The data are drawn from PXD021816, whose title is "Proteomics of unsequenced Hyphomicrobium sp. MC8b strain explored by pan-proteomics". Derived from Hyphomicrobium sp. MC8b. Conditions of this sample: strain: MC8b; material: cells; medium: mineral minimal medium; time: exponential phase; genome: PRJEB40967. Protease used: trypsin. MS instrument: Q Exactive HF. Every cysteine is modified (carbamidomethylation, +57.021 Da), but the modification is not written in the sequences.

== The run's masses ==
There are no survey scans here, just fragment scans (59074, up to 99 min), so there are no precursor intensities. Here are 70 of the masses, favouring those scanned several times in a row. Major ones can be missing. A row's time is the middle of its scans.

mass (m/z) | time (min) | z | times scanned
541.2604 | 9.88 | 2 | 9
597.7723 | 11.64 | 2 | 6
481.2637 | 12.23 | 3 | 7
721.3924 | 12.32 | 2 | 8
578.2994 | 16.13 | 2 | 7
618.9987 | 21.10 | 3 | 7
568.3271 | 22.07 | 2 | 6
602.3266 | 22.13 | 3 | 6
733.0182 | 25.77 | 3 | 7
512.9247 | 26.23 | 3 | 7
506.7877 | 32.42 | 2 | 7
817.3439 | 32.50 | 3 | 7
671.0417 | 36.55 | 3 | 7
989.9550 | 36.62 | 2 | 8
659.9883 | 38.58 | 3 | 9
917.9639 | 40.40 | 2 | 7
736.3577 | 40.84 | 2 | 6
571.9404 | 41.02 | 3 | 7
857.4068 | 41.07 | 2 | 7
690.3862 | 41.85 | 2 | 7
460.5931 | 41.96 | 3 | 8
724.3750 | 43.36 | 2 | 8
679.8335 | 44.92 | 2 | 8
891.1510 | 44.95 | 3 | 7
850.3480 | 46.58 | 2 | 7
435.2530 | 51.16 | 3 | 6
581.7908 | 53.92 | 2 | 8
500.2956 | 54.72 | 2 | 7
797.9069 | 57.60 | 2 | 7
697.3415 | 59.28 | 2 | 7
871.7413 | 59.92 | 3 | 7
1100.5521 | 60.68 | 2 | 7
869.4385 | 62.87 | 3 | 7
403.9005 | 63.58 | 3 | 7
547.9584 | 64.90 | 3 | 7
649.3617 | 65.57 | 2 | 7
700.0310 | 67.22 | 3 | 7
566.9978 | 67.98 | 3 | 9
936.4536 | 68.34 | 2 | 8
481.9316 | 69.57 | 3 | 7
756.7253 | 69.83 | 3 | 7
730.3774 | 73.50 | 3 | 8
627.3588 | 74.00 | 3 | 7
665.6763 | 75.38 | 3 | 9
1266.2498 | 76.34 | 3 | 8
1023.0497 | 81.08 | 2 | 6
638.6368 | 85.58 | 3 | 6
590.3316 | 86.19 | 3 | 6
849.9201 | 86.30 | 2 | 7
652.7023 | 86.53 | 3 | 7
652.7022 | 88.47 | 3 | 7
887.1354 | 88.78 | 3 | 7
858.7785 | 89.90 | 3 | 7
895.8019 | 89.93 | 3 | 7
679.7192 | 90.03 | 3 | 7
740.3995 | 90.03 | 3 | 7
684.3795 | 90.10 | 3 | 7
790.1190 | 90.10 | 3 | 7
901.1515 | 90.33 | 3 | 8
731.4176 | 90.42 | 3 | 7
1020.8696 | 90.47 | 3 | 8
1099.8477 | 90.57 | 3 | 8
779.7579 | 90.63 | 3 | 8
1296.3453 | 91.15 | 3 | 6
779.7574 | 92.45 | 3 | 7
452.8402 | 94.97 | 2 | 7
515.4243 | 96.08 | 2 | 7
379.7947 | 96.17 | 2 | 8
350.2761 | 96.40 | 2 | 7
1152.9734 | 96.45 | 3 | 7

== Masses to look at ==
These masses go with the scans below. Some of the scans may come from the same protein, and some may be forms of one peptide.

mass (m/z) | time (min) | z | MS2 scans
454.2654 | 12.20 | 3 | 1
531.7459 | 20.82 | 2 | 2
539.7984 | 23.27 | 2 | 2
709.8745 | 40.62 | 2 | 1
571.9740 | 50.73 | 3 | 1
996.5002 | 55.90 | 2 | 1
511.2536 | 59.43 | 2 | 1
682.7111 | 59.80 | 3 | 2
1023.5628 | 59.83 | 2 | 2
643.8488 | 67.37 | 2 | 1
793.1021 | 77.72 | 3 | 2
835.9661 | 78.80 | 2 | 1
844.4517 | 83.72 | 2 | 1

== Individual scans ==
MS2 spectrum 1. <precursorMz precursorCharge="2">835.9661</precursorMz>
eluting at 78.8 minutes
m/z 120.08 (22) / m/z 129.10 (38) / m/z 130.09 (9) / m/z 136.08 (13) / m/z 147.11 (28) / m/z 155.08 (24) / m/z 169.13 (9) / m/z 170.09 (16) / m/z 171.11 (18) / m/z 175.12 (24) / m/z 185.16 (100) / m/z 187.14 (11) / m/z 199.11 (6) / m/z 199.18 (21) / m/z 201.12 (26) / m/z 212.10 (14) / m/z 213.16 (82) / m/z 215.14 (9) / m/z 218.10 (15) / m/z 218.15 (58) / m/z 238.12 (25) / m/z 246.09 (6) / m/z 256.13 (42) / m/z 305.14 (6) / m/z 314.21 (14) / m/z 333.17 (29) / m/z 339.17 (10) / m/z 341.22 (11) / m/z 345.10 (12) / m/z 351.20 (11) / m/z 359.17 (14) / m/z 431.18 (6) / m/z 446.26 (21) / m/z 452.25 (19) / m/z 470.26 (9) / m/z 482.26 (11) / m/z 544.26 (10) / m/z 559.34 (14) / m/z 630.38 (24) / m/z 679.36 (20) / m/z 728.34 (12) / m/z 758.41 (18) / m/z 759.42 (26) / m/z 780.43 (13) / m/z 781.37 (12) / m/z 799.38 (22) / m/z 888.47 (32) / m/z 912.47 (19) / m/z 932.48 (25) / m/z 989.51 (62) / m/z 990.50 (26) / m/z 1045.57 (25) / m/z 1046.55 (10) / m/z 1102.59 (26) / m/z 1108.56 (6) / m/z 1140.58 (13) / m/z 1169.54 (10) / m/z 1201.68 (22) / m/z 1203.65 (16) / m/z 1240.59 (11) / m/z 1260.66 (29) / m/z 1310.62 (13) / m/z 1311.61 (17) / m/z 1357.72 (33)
Ions assigned: 129.10 y1-H2O, 130.09 y1-NH3, 147.11 y1, 155.08 int. PG, 171.11 int. TP-CO, 185.16 a2, 187.14 int. TL-CO, 199.11 int. TP, 201.12 y2-NH3, 213.16 b2, 215.14 int. TL, 218.15 y2, 238.12 int. TPG-H2O, 256.13 int. TPG, 314.21 b3, 333.17 y3, 431.18 int. TEEA, 446.26 y4, 470.26 int. PGTLT, 559.34 y5, 630.38 y6, 679.36 y13 2+, 759.42 y7, 888.47 y8, 989.51 y9, 1102.59 y10, 1203.65 y11, 1260.66 y12, 1357.72 y13
Sequences that fit:
- LVTPGTLTEEALLDAK - high, 99%

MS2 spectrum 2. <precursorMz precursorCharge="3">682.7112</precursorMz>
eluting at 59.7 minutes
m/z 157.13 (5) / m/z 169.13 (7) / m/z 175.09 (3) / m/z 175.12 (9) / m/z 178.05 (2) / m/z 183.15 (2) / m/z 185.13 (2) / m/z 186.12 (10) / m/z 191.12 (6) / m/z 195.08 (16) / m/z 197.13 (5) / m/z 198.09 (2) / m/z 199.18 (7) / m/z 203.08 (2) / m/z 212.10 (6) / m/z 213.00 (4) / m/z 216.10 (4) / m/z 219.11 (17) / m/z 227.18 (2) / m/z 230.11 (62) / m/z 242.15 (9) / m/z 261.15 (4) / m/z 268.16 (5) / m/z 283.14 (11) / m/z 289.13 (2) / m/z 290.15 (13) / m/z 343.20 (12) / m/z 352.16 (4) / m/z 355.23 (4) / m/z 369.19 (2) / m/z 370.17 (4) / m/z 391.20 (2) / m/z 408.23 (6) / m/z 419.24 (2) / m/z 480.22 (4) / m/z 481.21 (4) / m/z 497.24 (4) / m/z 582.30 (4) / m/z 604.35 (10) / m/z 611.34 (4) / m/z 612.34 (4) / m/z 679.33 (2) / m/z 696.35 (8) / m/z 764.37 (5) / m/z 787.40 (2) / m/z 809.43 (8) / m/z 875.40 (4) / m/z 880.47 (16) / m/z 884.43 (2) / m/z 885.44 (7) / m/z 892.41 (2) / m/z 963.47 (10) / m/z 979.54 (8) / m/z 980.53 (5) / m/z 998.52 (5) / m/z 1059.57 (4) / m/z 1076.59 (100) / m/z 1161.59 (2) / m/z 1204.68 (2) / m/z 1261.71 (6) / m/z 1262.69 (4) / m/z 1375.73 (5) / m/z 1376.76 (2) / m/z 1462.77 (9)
Ions assigned: 157.13 int. AI-CO, 169.13 int. PV-CO, 175.12 y1, 185.13 int. AI, 186.12 int. GK, 197.13 int. PV, 198.09 int. QS-H2O, 199.18 int. II-CO, 212.10 b2-H2O, 216.10 int. QS, 227.18 int. II, 230.11 b2, 242.15 int. QI, 268.16 int. PVA, 283.14 y4-NH3 2+, 289.13 y2-NH3, 343.20 b3, 355.23 int. QII, 391.20 int. INY, 419.24 y3, 582.30 y4, 679.33 y5-NH3, 696.35 y5, 787.40 y14-NH3 2+, 809.43 y6, 880.47 y7, 979.54 y8, 1059.57 y9-NH3, 1076.59 y9, 1204.68 y10, 1261.71 y11, 1375.73 y12, 1462.77 y13
Sequences that fit:
- TQIIQSNGKPVAINYLMR - high, 99%

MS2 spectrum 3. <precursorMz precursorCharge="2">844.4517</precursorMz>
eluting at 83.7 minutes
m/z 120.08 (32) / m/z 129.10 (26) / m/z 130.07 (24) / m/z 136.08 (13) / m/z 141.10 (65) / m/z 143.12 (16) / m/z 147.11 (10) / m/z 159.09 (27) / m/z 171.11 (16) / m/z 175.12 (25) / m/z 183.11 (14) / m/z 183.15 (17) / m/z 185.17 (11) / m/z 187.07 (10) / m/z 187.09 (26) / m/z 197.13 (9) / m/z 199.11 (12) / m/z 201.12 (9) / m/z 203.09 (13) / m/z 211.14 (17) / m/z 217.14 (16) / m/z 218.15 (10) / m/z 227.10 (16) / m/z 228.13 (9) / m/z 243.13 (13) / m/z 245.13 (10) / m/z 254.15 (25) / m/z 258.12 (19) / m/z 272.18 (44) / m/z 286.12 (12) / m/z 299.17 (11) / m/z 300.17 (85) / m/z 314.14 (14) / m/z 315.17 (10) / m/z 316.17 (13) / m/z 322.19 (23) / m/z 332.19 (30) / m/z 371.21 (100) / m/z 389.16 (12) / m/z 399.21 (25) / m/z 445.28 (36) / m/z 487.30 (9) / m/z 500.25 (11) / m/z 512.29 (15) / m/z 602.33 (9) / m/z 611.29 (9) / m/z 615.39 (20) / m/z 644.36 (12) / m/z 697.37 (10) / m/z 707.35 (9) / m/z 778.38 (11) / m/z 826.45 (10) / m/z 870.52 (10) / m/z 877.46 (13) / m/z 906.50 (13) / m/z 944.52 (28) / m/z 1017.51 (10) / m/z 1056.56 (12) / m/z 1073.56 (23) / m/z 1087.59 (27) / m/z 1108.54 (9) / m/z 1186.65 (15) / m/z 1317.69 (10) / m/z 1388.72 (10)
Ions assigned: 129.10 y1-H2O, 147.11 y1, 159.09 immonium W, 201.12 y2-NH3, 218.15 y2, 272.18 a2, 286.12 int. PMG, 299.17 int. INA, 300.17 b2, 315.17 y3-NH3, 316.17 int. AMI, 332.19 y3, 371.21 b3, 389.16 int. WAM, 399.21 int. PMGI, 445.28 y4, 512.29 int. PMGII, 615.39 y6, 826.45 y8-NH3, 944.52 y9, 1073.56 y10, 1186.65 y11, 1317.69 y12, 1388.72 y13
Sequences that fit:
- LWAMIETPMGIINAK - high, 99%

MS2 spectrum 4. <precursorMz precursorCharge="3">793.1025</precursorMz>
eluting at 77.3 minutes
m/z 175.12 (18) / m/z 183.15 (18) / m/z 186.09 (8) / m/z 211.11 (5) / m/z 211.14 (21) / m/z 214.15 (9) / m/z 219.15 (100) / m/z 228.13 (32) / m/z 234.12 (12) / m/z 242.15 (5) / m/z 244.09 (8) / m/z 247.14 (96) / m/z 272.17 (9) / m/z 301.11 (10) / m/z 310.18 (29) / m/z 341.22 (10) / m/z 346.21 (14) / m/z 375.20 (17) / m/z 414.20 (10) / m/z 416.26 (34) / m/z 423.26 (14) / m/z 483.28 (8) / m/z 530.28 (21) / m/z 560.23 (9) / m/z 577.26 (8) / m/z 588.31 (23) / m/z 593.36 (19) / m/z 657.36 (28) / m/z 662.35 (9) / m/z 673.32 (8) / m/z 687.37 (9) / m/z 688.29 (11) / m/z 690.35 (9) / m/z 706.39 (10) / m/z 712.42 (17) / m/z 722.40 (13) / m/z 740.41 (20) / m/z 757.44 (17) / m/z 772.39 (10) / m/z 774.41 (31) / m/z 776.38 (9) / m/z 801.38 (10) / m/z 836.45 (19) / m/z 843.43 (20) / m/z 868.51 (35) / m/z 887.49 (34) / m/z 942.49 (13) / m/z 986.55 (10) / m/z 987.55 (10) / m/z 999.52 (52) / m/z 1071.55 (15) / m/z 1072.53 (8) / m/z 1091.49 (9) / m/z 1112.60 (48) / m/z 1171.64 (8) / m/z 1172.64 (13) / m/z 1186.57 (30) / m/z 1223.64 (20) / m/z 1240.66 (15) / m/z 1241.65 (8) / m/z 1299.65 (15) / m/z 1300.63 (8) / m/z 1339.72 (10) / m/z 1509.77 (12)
Ions assigned: 175.12 y1, 272.17 y2, 483.28 b8 2+, 530.28 b4, 657.36 y6, 712.42 a6, 722.40 b6-H2O, 740.41 b6, 772.39 y7, 843.43 y8, 868.51 b7, 942.49 y9, 1071.55 y10, 1299.65 y12, 1509.77 y14
Sequences that fit:
- RELMPLKPLVEEVADSQGLPR - high, 99%
Further peaks fit a co-eluting peptide: NFGKEAEVSEIGQVLSVGDGIAR, 3+, precursor 792.41. Ions: 416.26 y4, 588.31 y6, 687.37 y7, 774.41 y8, 887.49 y9, 1171.64 y12

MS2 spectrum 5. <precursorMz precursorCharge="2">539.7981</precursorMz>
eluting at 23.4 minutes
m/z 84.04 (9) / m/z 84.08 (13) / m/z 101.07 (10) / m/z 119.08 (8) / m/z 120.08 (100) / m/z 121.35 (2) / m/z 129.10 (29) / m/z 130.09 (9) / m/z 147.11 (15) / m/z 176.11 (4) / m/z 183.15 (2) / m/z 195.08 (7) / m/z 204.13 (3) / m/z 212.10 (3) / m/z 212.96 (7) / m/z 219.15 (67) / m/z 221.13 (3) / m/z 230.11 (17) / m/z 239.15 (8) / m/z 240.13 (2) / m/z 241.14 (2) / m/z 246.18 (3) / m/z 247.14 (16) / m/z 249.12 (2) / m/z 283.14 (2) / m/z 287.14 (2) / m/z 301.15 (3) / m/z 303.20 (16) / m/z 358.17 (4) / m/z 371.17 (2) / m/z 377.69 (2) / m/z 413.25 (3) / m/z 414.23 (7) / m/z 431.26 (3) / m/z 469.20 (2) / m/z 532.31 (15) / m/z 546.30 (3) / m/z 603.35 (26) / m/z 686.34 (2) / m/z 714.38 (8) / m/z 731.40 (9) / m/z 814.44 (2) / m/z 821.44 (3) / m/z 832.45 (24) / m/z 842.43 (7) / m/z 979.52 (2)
Ions assigned: no assignments
Sequences that fit: not identified

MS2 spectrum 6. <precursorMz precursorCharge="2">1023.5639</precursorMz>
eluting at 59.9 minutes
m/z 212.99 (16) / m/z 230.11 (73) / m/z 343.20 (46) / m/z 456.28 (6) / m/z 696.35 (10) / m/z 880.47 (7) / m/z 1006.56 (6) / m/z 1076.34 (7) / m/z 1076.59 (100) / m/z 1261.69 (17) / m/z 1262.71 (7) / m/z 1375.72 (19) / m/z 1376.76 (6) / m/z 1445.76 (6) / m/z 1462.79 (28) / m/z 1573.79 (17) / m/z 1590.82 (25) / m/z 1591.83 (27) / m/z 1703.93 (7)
The same neutral mass as scan 2, in a different charge state and at about the same time. Shared peaks include scan 2's b2, b3, y5, y7, y9, y11, y12 and y13.
Ions assigned: 230.11 b2, 343.20 b3, 456.28 b4, 696.35 y5, 880.47 y7, 1076.59 y9, 1261.69 y11, 1375.72 y12, 1445.76 y13-NH3, 1462.79 y13, 1573.79 y14-NH3, 1590.82 y14, 1591.83 y14 isotope, 1703.93 y15
Sequences that fit:
- TQIIQSNGKPVAINYLMR - high, 99%

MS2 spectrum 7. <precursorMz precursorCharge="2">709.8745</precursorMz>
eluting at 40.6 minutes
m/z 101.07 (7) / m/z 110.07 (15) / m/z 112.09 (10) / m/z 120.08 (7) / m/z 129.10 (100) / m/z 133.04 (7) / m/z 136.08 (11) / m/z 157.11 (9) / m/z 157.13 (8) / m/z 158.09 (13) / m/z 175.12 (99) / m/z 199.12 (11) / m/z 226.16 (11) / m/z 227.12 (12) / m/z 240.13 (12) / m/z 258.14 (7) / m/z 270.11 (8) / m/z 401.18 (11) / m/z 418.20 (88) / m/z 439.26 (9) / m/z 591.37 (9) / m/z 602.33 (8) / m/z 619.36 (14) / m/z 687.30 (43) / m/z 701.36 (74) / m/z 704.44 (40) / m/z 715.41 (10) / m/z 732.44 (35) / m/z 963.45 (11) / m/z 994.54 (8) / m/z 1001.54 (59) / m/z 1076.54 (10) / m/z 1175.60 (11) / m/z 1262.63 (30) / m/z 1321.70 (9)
Ions assigned: 112.09 immonium R-NH3, 136.08 immonium Y, 157.11 y1-H2O, 158.09 y1-NH3, 175.12 y1, 227.12 b2-NH3, 270.11 int. PGD, 401.18 y3-NH3, 418.20 y3, 439.26 b4-NH3, 602.33 b5-NH3, 619.36 b5, 687.30 y6, 701.36 parent-NH3 2+, 704.44 a6, 715.41 b6-NH3, 732.44 b6, 963.45 y8, 1001.54 b9, 1076.54 y9, 1175.60 y10, 1262.63 y11
Sequences that fit:
- RSVLYLPGDNER - high, 99%

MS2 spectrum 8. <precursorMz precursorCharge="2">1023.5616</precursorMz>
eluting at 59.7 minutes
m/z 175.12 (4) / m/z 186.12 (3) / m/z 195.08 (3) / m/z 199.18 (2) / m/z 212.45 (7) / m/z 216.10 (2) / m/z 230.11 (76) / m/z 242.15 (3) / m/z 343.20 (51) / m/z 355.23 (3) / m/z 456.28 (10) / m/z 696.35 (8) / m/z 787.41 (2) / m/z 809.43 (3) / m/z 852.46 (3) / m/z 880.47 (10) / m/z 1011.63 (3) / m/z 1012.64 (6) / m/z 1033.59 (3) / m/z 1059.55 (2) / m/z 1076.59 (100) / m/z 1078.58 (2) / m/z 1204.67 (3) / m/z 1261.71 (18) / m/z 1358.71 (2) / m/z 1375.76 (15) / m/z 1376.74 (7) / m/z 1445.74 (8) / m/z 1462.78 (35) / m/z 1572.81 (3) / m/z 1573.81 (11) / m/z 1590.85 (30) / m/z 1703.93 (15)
The same neutral mass as scan 2, in a different charge state and at about the same time. The peaks in common include scan 2's y5, y6, y7, y9, y10, y11, y12 and y13.
Ions assigned: 175.12 y1, 186.12 int. GK, 216.10 int. QS, 230.11 b2, 242.15 int. QI, 343.20 b3, 355.23 int. QII, 456.28 b4, 696.35 y5, 787.41 y14-NH3 2+, 809.43 y6, 852.46 y15 2+, 880.47 y7, 1059.55 y9-NH3, 1076.59 y9, 1204.67 y10, 1261.71 y11, 1358.71 y12-NH3, 1375.76 y12, 1445.74 y13-NH3, 1462.78 y13, 1572.81 y14-H2O, 1573.81 y14-NH3, 1590.85 y14, 1703.93 y15
Sequences that fit:
- TQIIQSNGKPVAINYLMR - high, 99%

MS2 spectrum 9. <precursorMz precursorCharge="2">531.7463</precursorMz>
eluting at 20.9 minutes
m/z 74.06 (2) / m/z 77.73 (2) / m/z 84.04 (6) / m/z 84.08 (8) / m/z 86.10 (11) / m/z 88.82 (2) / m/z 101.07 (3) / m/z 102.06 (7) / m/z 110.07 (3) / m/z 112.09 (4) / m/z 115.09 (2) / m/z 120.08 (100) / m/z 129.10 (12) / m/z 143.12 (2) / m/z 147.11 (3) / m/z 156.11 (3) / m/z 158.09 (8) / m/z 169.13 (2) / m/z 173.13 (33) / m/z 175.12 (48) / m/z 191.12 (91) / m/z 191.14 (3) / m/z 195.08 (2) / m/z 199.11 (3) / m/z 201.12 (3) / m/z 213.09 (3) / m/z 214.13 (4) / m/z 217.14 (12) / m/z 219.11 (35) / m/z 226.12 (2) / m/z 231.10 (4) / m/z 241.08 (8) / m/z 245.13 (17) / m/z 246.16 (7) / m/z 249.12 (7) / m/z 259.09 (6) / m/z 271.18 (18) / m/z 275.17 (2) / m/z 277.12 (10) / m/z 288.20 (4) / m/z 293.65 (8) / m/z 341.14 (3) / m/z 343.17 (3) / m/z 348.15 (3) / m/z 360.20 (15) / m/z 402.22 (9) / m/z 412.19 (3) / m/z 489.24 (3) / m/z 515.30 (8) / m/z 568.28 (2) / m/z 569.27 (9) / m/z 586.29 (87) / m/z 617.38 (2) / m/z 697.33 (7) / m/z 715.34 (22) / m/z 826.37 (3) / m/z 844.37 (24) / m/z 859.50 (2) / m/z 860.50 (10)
Ions assigned: 84.04 immonium E-H2O, 102.06 immonium E, 112.09 immonium R-NH3, 120.08 immonium F, 158.09 y1-NH3, 175.12 y1, 191.12 a2, 219.11 b2, 231.10 int. EE-CO, 241.08 int. EE-H2O, 246.16 y2, 249.12 int. FE-CO, 259.09 int. EE, 277.12 int. FE, 293.65 y5 2+, 341.14 int. PEN, 343.17 y3-NH3, 348.15 b3, 360.20 y3, 489.24 y4, 568.28 y5-H2O, 569.27 y5-NH3, 586.29 y5, 697.33 y6-H2O, 715.34 y6, 826.37 y7-H2O, 844.37 y7
Sequences that fit:
- AFEEPENAR - high, 99%

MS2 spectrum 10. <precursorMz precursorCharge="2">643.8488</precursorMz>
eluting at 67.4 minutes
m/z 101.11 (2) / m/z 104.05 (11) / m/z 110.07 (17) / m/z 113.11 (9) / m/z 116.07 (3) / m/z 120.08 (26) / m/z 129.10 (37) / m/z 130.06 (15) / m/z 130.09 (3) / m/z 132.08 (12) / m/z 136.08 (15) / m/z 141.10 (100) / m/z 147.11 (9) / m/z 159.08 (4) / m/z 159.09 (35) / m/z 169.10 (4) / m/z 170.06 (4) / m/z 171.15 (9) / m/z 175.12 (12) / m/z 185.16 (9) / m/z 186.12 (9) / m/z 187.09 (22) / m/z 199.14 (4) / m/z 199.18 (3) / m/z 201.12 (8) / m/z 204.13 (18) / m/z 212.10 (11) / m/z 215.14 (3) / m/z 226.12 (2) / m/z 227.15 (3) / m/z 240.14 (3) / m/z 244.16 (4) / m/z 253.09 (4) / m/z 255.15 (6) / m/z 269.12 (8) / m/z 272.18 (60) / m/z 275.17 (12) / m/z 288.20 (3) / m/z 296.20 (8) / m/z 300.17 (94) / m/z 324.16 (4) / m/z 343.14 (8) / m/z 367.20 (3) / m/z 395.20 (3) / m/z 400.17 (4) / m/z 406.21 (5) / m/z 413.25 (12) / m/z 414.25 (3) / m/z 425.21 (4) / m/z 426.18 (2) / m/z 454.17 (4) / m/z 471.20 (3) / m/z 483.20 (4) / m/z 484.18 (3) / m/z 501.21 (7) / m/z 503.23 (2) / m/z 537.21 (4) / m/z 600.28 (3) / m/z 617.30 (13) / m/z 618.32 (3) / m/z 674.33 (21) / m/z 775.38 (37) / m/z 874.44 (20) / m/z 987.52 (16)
Ions assigned: 101.11 immonium K, 104.05 immonium M, 129.10 y1-H2O, 130.09 y1-NH3, 147.11 y1, 159.08 int. TG, 159.09 immonium W, 186.12 y2-H2O, 201.12 int. VT, 204.13 y2, 212.10 int. PN, 269.12 int. GPN, 272.18 a2, 275.17 y3, 300.17 b2, 343.14 int. PNM, 400.17 int. GPNM, 406.21 y4, 413.25 b3, 471.20 int. PNMAG, 503.23 y5-NH3, 600.28 y6-NH3, 617.30 y6, 674.33 y7, 775.38 y8, 874.44 y9, 987.52 y10
Sequences that fit:
- IWLVTGPNMAGK - high, 99%

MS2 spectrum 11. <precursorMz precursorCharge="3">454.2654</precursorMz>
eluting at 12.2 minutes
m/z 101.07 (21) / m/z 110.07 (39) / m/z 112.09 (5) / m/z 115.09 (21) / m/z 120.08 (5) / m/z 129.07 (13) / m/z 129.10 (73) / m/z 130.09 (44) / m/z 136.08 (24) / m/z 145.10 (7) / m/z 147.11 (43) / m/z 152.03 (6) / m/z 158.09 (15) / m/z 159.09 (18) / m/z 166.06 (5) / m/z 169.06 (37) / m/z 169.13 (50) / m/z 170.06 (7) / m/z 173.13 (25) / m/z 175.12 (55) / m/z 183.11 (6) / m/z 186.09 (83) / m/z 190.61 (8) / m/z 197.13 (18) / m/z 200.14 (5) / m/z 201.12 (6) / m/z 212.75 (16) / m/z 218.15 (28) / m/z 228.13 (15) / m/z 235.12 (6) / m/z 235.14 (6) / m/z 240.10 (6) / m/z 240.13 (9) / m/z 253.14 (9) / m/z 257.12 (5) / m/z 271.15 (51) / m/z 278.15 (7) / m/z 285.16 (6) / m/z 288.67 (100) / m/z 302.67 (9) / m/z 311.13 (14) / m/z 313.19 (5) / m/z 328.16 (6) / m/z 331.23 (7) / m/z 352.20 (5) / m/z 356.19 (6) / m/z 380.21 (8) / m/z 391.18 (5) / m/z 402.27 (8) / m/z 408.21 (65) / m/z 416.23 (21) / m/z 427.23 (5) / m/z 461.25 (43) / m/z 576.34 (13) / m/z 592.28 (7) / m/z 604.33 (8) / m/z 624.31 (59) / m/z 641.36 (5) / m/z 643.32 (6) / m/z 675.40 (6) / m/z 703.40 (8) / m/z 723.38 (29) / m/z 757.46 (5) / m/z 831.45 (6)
Ions assigned: 101.07 immonium Q, 110.07 immonium H, 112.09 immonium R-NH3, 129.10 y1-H2O, 130.09 y1-NH3, 147.11 y1, 200.14 y2-H2O, 201.12 y2-NH3, 218.15 y2, 253.14 b5 2+, 271.15 b3, 302.67 b6 2+, 313.19 int. QAL, 328.16 int. QQA, 331.23 y3, 352.20 b7 2+, 356.19 int. VQQ, 380.21 a4, 391.18 b4-NH3, 402.27 y4, 408.21 b4, 416.23 b8 2+, 427.23 int. VQQA, 576.34 a6, 604.33 b6, 641.36 y6-NH3, 675.40 a7, 703.40 b7, 757.46 y7, 831.45 b8
Sequences that fit:
- GGRHPVVQQALAK - high, 99%

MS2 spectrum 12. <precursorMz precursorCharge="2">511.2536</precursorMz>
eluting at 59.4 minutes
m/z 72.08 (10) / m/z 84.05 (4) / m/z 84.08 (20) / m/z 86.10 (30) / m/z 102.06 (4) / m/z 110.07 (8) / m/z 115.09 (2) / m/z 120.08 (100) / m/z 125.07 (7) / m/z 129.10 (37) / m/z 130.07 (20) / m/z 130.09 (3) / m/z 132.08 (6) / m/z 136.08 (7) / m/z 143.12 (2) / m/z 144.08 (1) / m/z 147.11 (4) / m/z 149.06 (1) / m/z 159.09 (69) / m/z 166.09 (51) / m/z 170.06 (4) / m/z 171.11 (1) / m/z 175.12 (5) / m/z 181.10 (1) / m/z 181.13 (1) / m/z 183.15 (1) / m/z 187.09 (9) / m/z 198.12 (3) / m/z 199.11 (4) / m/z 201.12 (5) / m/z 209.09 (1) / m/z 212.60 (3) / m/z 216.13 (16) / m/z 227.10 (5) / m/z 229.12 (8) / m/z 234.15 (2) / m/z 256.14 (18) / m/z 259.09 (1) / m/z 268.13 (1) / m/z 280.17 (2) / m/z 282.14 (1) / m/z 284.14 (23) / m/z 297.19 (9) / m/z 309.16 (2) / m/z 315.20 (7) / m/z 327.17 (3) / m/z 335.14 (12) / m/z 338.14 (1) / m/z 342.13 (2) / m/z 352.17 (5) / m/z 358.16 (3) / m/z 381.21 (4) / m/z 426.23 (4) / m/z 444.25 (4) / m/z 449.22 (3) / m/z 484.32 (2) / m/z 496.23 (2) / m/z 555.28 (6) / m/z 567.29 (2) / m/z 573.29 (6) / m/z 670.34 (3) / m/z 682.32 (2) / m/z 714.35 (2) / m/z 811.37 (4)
Ions assigned: 72.08 immonium V, 84.05 immonium E-H2O, 84.08 immonium K-NH3, 102.06 immonium E, 120.08 immonium F, 159.09 immonium W, 166.09 y1, 198.12 b2-H2O, 199.11 b2-NH3, 201.12 int. VE-CO, 209.09 int. EP-H2O, 216.13 b2, 227.10 int. EP, 229.12 int. VE, 256.14 int. PW-CO, 259.09 int. EE, 284.14 int. PW, 297.19 b3-H2O, 315.20 b3, 352.17 y2, 358.16 int. VEE, 426.23 b4-H2O, 444.25 b4, 449.22 y3, 555.28 b5-H2O, 573.29 b5, 670.34 b6
Sequences that fit:
- SKVEEPWF - high, 99%

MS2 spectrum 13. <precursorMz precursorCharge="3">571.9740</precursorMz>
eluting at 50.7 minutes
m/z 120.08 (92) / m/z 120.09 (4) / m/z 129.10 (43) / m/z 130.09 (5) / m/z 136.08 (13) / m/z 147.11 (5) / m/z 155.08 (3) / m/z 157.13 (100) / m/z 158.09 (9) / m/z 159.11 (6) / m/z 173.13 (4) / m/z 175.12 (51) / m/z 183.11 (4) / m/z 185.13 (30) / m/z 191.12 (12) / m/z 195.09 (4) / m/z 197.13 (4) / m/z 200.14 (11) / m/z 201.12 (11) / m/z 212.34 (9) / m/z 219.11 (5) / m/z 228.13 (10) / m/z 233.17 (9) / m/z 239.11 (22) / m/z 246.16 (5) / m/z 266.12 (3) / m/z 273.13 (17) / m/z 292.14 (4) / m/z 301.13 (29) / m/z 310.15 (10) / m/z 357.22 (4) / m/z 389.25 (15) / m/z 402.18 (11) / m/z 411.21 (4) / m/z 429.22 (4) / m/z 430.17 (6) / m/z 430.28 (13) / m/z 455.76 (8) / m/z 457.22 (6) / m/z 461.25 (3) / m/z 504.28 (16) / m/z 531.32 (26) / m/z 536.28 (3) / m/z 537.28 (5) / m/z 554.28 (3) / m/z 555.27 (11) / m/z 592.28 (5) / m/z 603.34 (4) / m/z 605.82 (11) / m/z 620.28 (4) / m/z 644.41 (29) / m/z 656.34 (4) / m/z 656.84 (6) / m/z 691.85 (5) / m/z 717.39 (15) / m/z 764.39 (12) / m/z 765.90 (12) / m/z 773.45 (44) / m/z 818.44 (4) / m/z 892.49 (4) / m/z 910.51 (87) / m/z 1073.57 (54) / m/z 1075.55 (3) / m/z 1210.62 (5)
Ions assigned: 120.08 immonium F, 136.08 immonium Y, 157.13 a2, 158.09 y1-NH3, 175.12 y1, 185.13 b2, 191.12 int. FA-CO, 219.11 int. FA, 239.11 int. TH, 246.16 y2, 273.13 int. HY-CO, 292.14 int. ATH-H2O, 301.13 int. HY, 310.15 int. ATH, 402.18 int. THY, 430.17 int. YHE, 430.28 y4, 455.76 y8 2+, 457.22 int. FATH, 504.28 b5, 531.32 y5, 537.28 y9 2+, 605.82 y10 2+, 644.41 y6, 656.34 y11 2+, 656.84 y11 2+ isotope, 691.85 y12 2+, 773.45 y7, 892.49 y8-H2O, 910.51 y8, 1073.57 y9, 1210.62 y10
Sequences that fit:
- ALFATHYHELTALAR - high, 99%

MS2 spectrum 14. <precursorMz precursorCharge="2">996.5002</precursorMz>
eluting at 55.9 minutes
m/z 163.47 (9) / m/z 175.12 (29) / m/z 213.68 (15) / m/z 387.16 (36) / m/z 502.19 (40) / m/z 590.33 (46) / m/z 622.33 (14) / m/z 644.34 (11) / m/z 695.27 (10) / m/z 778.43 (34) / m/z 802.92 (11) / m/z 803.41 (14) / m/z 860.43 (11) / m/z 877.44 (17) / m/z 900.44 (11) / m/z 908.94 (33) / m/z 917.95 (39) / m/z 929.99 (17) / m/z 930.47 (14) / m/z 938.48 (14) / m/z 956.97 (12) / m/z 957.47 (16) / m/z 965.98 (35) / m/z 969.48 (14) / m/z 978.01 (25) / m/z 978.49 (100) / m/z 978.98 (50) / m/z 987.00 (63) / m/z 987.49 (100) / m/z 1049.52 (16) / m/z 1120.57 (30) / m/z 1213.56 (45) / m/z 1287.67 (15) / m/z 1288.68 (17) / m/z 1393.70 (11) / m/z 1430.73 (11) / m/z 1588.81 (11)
Ions assigned: no assignments
Sequences that fit: not identified

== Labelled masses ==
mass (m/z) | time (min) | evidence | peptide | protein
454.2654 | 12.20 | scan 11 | GGRHPVVQQALAK | mutS
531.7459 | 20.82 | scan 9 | AFEEPENAR | Citrate lyase subunit beta / citryl-CoA lyase (A0A1I7NSU5)
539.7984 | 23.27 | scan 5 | no label | -
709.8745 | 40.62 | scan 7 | RSVLYLPGDNER | Citrate lyase subunit beta / citryl-CoA lyase (A0A1I7NSU5)
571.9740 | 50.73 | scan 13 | ALFATHYHELTALAR | mutS
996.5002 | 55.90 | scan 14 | no label | -
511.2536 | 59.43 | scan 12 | SKVEEPWF | Citrate lyase subunit beta / citryl-CoA lyase (A0A1I7NSU5)
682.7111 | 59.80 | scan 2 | TQIIQSNGKPVAINYLMR | -
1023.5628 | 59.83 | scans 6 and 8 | TQIIQSNGKPVAINYLMR | -
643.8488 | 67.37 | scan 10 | IWLVTGPNMAGK | mutS
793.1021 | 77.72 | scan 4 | RELMPLKPLVEEVADSQGLPR | -
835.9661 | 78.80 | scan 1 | LVTPGTLTEEALLDAK | mutS
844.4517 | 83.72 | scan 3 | LWAMIETPMGIINAK | Citrate lyase subunit beta / citryl-CoA lyase (A0A1I7NSU5)

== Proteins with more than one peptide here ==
- Scans 1, 10, 11 and 13: 4 peptides of DNA mismatch repair protein MutS (mutS, A0A1I7NTT4, Hyphomicrobium facile). These scans cover residues 144-159, 639-651, 683-694 and 797-811 of its 943 residues.
- Scans 3, 7, 9 and 12: 4 peptides of Citrate lyase subunit beta / citryl-CoA lyase (SAMN04488557_3281, A0A1I7NSU5, Hyphomicrobium facile). These scans cover residues 7-18, 121-135, 251-259 and 292-299 of its 299 residues.